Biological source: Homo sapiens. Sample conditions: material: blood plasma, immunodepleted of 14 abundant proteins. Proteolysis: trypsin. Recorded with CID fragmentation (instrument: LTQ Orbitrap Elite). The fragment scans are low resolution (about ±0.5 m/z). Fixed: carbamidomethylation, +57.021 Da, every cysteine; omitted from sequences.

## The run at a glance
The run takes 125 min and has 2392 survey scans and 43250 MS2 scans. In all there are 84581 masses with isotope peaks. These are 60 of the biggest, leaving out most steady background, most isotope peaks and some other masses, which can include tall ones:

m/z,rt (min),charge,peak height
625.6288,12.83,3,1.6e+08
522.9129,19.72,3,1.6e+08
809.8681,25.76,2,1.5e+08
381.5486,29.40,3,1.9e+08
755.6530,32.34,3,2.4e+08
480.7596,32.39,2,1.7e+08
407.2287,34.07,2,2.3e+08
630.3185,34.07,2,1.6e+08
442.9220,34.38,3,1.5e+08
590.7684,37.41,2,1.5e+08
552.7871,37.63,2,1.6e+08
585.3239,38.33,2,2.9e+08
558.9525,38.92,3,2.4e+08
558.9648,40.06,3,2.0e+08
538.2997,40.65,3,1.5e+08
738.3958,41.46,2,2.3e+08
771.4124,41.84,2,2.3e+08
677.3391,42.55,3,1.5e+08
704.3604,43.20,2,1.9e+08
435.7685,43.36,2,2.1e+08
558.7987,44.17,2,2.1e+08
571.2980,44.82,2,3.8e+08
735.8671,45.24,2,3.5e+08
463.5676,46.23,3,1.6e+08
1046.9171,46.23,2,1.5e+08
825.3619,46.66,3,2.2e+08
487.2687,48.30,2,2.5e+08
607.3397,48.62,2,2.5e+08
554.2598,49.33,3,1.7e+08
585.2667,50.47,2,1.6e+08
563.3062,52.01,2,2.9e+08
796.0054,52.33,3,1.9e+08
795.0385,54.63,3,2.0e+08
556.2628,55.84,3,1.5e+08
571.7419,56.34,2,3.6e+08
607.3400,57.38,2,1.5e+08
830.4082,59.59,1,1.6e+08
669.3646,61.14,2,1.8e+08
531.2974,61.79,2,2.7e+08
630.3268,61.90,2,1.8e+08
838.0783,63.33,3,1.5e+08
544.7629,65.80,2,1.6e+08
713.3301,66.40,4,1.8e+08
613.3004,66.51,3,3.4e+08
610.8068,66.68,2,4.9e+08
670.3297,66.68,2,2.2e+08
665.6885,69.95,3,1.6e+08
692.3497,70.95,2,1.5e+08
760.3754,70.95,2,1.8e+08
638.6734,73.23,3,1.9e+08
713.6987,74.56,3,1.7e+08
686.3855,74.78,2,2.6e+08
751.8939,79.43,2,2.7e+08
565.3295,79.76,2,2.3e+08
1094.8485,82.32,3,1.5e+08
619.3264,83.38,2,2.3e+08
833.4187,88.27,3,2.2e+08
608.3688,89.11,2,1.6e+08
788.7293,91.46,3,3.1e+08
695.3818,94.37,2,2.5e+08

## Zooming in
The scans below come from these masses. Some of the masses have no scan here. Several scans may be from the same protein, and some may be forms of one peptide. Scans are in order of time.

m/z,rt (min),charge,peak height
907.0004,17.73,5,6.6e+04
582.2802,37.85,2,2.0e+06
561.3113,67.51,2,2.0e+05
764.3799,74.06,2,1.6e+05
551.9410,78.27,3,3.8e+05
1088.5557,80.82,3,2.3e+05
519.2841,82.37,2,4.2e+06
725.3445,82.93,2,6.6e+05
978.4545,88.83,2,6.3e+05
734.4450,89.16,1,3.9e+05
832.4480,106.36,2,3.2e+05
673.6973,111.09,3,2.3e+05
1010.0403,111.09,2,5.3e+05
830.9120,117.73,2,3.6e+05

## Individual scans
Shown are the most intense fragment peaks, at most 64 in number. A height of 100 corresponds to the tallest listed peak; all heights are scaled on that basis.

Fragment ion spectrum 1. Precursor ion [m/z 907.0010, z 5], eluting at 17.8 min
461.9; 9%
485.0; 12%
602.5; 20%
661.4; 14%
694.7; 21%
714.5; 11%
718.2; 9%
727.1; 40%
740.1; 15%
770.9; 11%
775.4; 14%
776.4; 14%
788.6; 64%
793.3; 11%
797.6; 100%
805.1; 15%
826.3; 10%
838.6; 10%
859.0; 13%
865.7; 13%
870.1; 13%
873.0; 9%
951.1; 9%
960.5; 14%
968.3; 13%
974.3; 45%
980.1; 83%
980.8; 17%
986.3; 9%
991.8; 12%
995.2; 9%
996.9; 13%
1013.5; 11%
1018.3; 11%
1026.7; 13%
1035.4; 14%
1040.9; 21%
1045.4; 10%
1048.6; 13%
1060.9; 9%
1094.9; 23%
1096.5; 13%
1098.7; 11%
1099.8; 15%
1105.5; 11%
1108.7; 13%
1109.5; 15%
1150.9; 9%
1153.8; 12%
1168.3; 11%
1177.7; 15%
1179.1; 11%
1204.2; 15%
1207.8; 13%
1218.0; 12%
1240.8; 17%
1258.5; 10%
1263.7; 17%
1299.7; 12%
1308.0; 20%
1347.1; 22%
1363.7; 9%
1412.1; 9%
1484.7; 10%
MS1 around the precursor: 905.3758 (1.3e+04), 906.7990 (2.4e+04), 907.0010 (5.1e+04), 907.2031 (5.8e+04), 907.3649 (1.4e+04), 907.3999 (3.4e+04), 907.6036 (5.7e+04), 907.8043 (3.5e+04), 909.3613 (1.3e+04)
Possible peptides:
1) HSQGLRDQGNQEQDPNISNGEEEEEKEPGEVGTHNDNQER as its M+1 isotope (about even)
2) HSQGLRDQGNQEQDPNISN[+0.9840]GEEEEEKEPGEVGTHNDNQER (less likely)
3) HSQGLRDQGN[+0.9840]QEQDPNISNGEEEEEKEPGEVGTHNDNQER (less likely)
4) HSQGLRDQGNQEQDPN[+0.9840]ISNGEEEEEKEPGEVGTHNDNQER (less likely)
Source protein: SPARC-like protein 1 (SPARCL1, Q14515), if the peptide is right
Marked peaks for the first candidate: b8^2 (461.9), y5 or b6-18 (661.4), y13^2 (727.1), b13^2 (740.1), y6 (775.4), b7-18 (776.4), b14^2 (797.6), y26^3 (980.1), y8 (1013.5), y27^3 (1018.3), y22^2 (1263.7), y24^2 (1363.7)

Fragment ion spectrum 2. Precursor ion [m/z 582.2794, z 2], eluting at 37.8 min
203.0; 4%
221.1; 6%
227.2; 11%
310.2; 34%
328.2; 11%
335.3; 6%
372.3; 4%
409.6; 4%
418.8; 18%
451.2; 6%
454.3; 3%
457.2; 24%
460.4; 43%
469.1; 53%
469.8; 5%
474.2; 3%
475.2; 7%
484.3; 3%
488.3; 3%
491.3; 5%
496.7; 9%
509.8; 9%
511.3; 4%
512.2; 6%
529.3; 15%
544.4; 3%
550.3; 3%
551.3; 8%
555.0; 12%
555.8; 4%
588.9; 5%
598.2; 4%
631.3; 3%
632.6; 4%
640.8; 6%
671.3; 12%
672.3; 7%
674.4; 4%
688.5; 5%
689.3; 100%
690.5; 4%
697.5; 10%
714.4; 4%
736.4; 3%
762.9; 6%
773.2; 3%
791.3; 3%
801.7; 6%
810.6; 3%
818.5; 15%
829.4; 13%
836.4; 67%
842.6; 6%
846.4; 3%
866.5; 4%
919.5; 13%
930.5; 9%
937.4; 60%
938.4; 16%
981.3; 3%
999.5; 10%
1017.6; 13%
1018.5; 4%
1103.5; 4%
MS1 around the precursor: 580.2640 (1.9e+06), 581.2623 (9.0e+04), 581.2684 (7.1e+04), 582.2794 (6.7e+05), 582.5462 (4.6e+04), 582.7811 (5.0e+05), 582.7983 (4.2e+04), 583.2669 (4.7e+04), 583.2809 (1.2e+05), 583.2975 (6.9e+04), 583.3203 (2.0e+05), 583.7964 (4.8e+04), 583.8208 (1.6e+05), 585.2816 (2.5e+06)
Possible peptides:
1) [+27.9949]-VVTFCGHTSK (highly likely)
Source protein: Complement C1q subcomponent subunit C (C1QC, P02747)
Marked peaks: b2 (227.2), b3-18 (310.2), b3 (328.2), y3 (335.3), y7^2 (418.8), y4-18 (454.3), b4-18 (457.2), y8-18^2 (460.4), y8^2 (469.1), b4 (475.2), y5-18 (511.3), y5-17 (512.2), y5 (529.3), y6-18 (671.3), b6-18 (674.4), y6 (689.3), y6 13C (690.5), y7-18 (818.5), b7 (829.4), y7 (836.4), y8-18 (919.5), b8 (930.5), y8 (937.4), y8 13C (938.4), b9-18 (999.5), b9 (1017.6)

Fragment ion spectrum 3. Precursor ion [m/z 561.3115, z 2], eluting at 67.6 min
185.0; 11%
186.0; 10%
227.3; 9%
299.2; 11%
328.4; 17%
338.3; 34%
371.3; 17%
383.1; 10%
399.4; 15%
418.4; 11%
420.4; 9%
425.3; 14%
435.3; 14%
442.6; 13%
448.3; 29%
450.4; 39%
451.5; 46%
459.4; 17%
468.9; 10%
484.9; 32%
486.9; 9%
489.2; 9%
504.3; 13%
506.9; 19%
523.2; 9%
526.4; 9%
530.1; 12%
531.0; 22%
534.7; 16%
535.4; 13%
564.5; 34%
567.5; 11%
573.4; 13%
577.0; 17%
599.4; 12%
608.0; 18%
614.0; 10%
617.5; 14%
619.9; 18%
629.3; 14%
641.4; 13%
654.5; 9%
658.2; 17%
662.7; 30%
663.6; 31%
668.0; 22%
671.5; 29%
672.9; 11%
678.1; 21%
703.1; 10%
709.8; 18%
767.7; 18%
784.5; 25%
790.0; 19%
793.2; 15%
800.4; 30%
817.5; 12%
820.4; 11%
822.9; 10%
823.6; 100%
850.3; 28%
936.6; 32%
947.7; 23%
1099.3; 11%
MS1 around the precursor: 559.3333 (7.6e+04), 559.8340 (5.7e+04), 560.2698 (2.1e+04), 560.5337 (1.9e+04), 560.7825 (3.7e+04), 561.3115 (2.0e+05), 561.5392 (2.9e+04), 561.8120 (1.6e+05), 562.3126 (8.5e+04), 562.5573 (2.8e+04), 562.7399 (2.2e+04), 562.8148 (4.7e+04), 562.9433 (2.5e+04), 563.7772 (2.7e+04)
Possible peptides:
1) ANLCVLLYR (almost certain)
Source protein: Complement C1q subcomponent subunit C (C1QC, P02747)
Marked peaks: b3 (299.2), y2 (338.3), y3 (451.5), b4 (459.4), y7^2 (468.9), y4 (564.5), b6-17 (654.5), y5 (663.6), b6 (671.5), b7 (784.5), y6 (823.6), y7 (936.6), b8 (947.7)

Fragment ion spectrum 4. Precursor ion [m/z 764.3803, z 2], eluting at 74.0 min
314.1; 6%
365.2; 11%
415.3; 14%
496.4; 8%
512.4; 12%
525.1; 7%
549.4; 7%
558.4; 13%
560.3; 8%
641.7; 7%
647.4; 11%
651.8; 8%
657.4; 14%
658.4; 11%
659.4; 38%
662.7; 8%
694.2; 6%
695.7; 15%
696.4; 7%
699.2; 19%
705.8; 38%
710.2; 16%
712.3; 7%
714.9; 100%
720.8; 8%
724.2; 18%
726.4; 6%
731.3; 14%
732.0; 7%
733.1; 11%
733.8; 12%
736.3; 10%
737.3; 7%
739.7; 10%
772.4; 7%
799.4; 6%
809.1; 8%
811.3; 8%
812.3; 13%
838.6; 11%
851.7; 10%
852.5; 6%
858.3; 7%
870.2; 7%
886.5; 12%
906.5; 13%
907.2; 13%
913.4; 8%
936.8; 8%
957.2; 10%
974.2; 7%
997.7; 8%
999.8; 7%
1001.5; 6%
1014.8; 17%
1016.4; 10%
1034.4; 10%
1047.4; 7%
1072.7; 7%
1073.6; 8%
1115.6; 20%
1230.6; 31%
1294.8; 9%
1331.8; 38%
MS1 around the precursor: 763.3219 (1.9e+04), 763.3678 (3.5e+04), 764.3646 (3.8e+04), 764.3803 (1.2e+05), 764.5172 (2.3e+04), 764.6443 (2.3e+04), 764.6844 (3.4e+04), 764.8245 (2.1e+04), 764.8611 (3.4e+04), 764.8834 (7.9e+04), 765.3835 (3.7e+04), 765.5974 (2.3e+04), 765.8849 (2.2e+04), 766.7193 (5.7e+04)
Possible peptides:
1) VPTDTQNIFFMSK (almost certain)
Source protein: Alpha-1-antichymotrypsin (SERPINA3, P01011)
Marked peaks: y3 (365.2), b5-18 (496.4), y4 (512.4), y9-18^2 (549.4), y9^2 (558.4), y11-18^2 (657.4), y5 (659.4), y12^2 (714.9), y6 (772.4), y7 (886.5), b9 (1016.4), y9 (1115.6), y10 (1230.6), b11 (1294.8), y11 (1331.8)

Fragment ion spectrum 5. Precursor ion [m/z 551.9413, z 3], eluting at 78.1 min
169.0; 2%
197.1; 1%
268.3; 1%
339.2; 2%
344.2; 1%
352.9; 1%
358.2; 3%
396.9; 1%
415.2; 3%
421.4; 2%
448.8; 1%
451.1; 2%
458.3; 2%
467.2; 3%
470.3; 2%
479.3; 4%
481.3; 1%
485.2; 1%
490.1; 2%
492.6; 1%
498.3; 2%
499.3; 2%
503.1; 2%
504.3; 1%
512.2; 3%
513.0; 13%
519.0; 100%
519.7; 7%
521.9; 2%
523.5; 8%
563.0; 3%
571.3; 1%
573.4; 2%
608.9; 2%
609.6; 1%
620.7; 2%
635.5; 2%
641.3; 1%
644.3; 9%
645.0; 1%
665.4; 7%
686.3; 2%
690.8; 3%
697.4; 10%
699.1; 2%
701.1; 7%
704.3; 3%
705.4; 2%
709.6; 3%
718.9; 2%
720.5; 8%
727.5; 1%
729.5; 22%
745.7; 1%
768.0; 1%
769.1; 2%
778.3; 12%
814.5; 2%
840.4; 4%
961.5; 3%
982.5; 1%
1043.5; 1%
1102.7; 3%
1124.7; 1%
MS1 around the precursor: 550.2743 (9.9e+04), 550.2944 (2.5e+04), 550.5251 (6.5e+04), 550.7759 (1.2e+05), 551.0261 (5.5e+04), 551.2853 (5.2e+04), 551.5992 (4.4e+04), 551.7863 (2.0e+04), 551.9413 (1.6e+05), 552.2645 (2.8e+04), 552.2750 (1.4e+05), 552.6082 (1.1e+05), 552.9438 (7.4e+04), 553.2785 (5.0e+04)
Possible peptides:
1) VPGLYYFVYHASHT (almost certain)
Source protein: Complement C1q subcomponent subunit C (C1QC, P02747)
Marked peaks: a2 (169.0), y6^2 (358.2), y4 (415.2), b8^2 (470.3), y13^3 (519.0), y9^2 (563.0), y10^2 (644.3), a6 (665.4), y6-18 (697.4), y11^2 (701.1), y12-18^2 (720.5), y12^2 (729.5), y13-18^2 (769.1), y13^2 (778.3), b7 (840.4), y8 (961.5), b9 (1102.7)

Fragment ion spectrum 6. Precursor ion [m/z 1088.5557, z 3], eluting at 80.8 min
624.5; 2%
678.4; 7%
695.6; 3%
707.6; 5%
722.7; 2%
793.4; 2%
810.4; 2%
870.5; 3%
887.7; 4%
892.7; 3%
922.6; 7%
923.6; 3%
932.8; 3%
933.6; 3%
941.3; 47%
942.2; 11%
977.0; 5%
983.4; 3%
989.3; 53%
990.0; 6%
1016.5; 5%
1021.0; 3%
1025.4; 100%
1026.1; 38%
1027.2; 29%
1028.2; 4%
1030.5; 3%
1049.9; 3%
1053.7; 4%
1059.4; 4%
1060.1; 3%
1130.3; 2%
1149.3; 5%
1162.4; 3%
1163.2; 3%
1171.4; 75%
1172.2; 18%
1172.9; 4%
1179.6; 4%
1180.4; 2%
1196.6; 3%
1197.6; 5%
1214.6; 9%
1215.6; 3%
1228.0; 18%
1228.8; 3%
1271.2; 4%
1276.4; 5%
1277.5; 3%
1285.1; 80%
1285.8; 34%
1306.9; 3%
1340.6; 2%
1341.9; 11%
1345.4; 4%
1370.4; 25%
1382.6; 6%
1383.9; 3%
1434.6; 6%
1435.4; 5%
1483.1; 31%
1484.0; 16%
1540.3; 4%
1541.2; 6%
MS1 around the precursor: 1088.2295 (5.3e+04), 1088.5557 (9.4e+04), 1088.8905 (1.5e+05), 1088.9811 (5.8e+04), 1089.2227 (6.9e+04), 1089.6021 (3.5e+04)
Possible peptides:
1) SPNPEGINIYEPAPPTGPTQ[+0.9840]RPLETLGNFR (less likely)
2) SPNPEGIN[+0.9840]IYEPAPPTGPTQRPLETLGNFR (less likely)
3) SPNPEGINIYEPAPPTGPTQRPLETLGN[+0.9840]FR (less likely)
Source protein: F-box only protein 50 (NCCRP1, Q6ZVX7), if the peptide is right
Marked peaks for the first candidate: b7 (695.6), y6 (707.6), b9 (922.6), b9 13C (923.6), y17^2 (941.3), y27^3 (989.3), y19^2 (1025.4), y21^2 (1171.4), b11-18 (1196.6), b11-17 (1197.6), b11 (1214.6), b11 13C (1215.6), y22^2 (1228.0), y23^2 (1285.1), y24^2 (1341.9), y25^2 (1370.4), y27^2 (1483.1)

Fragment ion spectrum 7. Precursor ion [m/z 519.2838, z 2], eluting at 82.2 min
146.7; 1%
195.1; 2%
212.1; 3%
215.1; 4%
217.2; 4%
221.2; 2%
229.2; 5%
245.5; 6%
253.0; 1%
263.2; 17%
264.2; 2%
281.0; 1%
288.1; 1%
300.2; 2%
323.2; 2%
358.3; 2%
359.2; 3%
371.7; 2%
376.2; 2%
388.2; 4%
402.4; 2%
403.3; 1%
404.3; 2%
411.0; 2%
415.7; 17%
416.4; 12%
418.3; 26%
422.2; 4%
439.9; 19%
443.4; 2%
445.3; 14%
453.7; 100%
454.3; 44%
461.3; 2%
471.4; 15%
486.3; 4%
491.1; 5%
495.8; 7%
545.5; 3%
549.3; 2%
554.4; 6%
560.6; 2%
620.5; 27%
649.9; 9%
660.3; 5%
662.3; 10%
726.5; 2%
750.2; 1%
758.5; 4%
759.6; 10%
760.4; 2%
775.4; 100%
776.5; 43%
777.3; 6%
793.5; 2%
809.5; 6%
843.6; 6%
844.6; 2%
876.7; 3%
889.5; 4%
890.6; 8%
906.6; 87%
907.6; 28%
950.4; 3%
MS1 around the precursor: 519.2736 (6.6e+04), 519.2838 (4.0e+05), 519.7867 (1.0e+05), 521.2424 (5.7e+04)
Possible peptides:
1) FNRPFLMI (almost certain)
Source protein: Alpha-1-antichymotrypsin (SERPINA3, P01011)
Marked peaks: y2 (263.2), y3-18 (358.3), y3 (376.2), b3 (418.3), b7^2 (453.7), y5 (620.5), b5 (662.3), y6-17 (759.6), y6-17 13C (760.4), b6 (775.4), y6 (776.5), b7-17 (889.5), y7 (890.6), b7 (906.6), b7 13C (907.6)

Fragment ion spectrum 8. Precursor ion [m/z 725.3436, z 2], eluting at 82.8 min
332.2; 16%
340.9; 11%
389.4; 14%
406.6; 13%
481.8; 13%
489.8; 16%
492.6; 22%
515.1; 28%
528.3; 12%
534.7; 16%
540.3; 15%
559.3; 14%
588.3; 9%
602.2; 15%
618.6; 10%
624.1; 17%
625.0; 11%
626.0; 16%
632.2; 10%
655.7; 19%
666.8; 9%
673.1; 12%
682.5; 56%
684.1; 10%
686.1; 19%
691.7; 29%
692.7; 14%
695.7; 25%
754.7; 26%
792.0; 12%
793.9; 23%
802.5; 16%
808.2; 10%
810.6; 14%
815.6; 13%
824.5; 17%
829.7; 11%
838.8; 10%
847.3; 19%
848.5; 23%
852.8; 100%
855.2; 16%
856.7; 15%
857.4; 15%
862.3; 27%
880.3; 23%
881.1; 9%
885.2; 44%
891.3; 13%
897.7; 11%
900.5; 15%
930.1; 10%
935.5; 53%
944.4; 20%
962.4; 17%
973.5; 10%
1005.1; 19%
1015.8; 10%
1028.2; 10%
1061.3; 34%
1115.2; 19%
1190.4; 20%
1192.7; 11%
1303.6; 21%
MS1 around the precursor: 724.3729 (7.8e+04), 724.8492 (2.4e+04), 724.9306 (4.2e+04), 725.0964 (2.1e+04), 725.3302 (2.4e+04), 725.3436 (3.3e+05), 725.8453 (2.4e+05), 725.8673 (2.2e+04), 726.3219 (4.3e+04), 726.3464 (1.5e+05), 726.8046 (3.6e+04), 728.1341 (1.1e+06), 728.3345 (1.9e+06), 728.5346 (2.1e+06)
Possible peptides:
1) [+27.9949]-DEELSCTVVELK (highly likely)
Source protein: Alpha-1-antichymotrypsin (SERPINA3, P01011)
Marked peaks: y3 (389.4), b4 (515.1), b5 (602.2), y7 (848.5), y8 (935.5), b8-18 (944.4), b8 (962.4), b9 (1061.3), b11 (1303.6)

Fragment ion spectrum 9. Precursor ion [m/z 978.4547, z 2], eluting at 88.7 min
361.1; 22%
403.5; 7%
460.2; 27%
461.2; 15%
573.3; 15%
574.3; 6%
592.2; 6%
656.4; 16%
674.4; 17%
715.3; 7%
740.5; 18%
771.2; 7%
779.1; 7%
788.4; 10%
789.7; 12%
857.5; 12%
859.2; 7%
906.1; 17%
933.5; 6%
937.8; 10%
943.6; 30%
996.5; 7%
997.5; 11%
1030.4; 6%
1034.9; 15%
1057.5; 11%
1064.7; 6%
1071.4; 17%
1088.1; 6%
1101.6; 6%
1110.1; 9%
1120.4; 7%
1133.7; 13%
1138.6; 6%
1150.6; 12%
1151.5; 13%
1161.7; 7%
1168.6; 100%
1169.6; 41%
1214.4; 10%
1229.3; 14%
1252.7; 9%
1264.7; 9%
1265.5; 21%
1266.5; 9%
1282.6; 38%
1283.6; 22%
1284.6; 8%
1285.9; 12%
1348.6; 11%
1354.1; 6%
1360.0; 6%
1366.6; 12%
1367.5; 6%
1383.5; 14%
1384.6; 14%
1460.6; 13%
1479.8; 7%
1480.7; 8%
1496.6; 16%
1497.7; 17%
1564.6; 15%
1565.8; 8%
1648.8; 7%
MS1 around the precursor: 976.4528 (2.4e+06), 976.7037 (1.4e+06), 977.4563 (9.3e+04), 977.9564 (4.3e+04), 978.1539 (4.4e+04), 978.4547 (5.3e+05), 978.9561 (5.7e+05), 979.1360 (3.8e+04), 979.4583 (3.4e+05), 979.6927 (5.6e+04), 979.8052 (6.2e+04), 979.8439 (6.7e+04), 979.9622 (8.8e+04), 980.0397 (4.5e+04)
Possible peptides:
1) [+27.9949]-FNAVLTNPQGDYDTSTGK (highly likely)
Source protein: Complement C1q subcomponent subunit C (C1QC, P02747)
Marked peaks: b3 (361.1), b4 (460.2), b5 (573.3), b5 13C (574.3), b6-18 (656.4), b6 (674.4), b7 (788.4), a8 (857.5), b9-17 (996.5), y10 (1071.4), y11-17 (1151.5), y11 (1168.6), y11 13C (1169.6), y12-17 (1265.5), y12-17 13C (1266.5), y12 (1282.6), y12 13C (1283.6), b12 (1348.6), y13-17 (1366.6), y13-17 13C (1367.5), y13 (1383.5), y13 13C (1384.6), y14-17 (1479.8), y14-17 13C (1480.7), y14 (1496.6), y14 13C (1497.7), b14 (1564.6), b14 13C (1565.8), y16-18 (1648.8)

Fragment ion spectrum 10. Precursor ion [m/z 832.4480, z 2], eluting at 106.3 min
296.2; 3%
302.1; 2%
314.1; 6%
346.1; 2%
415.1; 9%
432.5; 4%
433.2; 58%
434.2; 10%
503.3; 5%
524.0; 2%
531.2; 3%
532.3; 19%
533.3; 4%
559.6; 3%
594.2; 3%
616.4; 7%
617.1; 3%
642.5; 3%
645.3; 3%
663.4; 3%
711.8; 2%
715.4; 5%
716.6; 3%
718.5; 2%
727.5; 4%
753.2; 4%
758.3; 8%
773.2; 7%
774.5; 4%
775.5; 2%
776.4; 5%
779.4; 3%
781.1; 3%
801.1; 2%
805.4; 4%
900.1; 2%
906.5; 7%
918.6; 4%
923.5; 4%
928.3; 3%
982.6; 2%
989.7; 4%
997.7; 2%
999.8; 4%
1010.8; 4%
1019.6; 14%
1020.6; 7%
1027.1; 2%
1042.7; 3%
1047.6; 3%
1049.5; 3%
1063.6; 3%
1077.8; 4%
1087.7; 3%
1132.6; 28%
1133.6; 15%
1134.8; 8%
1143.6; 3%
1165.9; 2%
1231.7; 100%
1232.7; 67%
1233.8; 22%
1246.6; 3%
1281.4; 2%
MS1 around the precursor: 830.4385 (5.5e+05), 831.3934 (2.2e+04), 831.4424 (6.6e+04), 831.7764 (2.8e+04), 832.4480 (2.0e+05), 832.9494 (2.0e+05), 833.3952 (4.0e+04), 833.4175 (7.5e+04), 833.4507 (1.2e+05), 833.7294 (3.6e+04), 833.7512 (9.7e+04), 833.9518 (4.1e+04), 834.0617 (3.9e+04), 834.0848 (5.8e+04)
Possible peptides:
1) FNRPFLMIIVPTDT (almost certain)
Source protein: Alpha-1-antichymotrypsin (SERPINA3, P01011)
Marked peaks: y4-18 (415.1), y4 (433.2), y4 13C (434.2), y5 (532.3), y5 13C (533.3), b7 (906.5), b8 (1019.6), b8 13C (1020.6), b9 (1132.6), b9 13C (1133.6), b10 (1231.7), b10 13C (1232.7), y11 (1246.6)

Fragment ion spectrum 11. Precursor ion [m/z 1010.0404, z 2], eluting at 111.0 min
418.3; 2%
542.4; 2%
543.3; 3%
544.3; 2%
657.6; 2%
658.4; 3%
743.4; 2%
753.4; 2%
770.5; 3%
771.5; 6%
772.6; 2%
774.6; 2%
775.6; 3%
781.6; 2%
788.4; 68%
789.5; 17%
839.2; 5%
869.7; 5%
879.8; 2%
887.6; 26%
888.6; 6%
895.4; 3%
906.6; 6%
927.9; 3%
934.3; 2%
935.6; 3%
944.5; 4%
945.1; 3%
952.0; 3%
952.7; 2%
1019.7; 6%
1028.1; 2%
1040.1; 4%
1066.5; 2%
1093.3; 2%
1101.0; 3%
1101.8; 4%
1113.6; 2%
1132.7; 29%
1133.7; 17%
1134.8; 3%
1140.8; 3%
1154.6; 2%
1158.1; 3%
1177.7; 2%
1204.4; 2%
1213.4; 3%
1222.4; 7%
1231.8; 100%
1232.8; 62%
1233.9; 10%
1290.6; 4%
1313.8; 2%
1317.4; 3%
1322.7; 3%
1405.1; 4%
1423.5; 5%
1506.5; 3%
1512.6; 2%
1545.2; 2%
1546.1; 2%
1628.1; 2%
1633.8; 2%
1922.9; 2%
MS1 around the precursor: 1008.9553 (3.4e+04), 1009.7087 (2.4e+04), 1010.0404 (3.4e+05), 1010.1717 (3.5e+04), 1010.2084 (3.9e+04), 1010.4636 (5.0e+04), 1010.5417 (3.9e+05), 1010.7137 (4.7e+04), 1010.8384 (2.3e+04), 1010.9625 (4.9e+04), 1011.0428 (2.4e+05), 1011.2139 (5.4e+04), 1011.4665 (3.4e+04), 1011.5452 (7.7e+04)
Relative to scan 10, the neutral mass is about 355.18 Da heavier. Shared peaks include scan 10's b7, b8, b9 and b10. Moved by the same mass: scan 10's y4 to 788.4 (y7 here), y5 to 887.6 (y8 here).
Possible peptides:
1) FNRPFLMIIVPTDTQNI (almost certain)
Source protein: Alpha-1-antichymotrypsin (SERPINA3, P01011)
Marked peaks: b3 (418.3), y7-18 (770.5), y7-17 (771.5), y7-17 13C (772.6), b6 (775.6), y7 (788.4), y7 13C (789.5), y15^2 (879.8), y8 (887.6), b7 (906.6), b16^2 (944.5), b8 (1019.7), y10 (1113.6), b9 (1132.7), b9 13C (1133.7), b10 (1231.8), b10 13C (1232.8)

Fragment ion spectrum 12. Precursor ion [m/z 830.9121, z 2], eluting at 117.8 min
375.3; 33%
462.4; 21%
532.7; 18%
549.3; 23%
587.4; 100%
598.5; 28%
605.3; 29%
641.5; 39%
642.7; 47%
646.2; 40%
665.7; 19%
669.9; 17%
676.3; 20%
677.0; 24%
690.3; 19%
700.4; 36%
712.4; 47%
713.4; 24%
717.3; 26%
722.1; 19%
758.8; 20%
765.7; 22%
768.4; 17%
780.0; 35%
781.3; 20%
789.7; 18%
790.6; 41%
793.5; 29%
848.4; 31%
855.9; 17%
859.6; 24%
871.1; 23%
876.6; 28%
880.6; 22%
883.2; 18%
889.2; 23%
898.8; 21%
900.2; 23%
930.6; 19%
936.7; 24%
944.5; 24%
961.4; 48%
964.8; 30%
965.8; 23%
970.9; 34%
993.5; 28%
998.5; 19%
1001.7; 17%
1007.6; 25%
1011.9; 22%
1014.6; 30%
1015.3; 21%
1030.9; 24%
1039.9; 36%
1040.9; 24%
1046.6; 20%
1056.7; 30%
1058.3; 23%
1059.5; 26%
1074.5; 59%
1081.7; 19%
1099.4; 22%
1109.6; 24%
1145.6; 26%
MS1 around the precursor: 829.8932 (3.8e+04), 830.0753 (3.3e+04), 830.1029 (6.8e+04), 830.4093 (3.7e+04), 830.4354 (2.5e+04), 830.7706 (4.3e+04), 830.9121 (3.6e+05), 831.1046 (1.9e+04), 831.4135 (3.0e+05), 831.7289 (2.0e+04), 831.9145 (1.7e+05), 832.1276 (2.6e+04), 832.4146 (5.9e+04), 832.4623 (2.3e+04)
Possible peptides:
1) [+27.9949]-MEEVEAMLLPETLK (about even)
Source protein: Alpha-1-antichymotrypsin (SERPINA3, P01011), if the peptide is right
Marked peaks: y5 (587.4), b5 (646.2), y6 (700.4), b6 (717.3), b7 (848.4), y8 (944.5), b8 (961.4), b9 (1074.5)

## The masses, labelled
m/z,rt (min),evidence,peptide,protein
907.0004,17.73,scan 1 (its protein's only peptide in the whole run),HSQGLRDQGNQEQDPNISNGEEEEEKEPGEVGTHNDNQER as its M+1 isotope (uncertain),"SPARCL1, if the peptide is right (rests on one peptide)"
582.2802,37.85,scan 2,[+27.9949]-VVTFCGHTSK,C1QC
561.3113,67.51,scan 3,ANLCVLLYR,C1QC
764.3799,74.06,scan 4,VPTDTQNIFFMSK,SERPINA3
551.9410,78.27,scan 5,VPGLYYFVYHASHT,C1QC
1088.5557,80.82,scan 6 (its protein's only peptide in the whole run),SPNPEGINIYEPAPPTGPTQ[+0.9840]RPLETLGNFR (only a guess),"NCCRP1, if the peptide is right (rests on one peptide)"
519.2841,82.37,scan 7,FNRPFLMI,SERPINA3
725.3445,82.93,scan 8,[+27.9949]-DEELSCTVVELK,SERPINA3
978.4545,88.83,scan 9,[+27.9949]-FNAVLTNPQGDYDTSTGK,C1QC
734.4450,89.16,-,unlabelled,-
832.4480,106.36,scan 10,FNRPFLMIIVPTDT,SERPINA3
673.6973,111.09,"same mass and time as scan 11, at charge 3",FNRPFLMIIVPTDTQNI,SERPINA3
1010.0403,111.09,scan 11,FNRPFLMIIVPTDTQNI,SERPINA3
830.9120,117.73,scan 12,[+27.9949]-MEEVEAMLLPETLK (only a guess),"SERPINA3, if the peptide is right"

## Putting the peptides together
- Scans 2, 3, 5 and 9: 4 peptides of Complement C1q subcomponent subunit C (C1QC, P02747). These scans cover residues 140-157, 162-184 and 189-198 of its 245 residues.
- Scans 4, 7, 8, 10 and 11: 5 peptides of Alpha-1-antichymotrypsin (SERPINA3, P01011). These scans cover residues 256-267 and 395-416 of its 423 residues. Scan 12 may belong here too.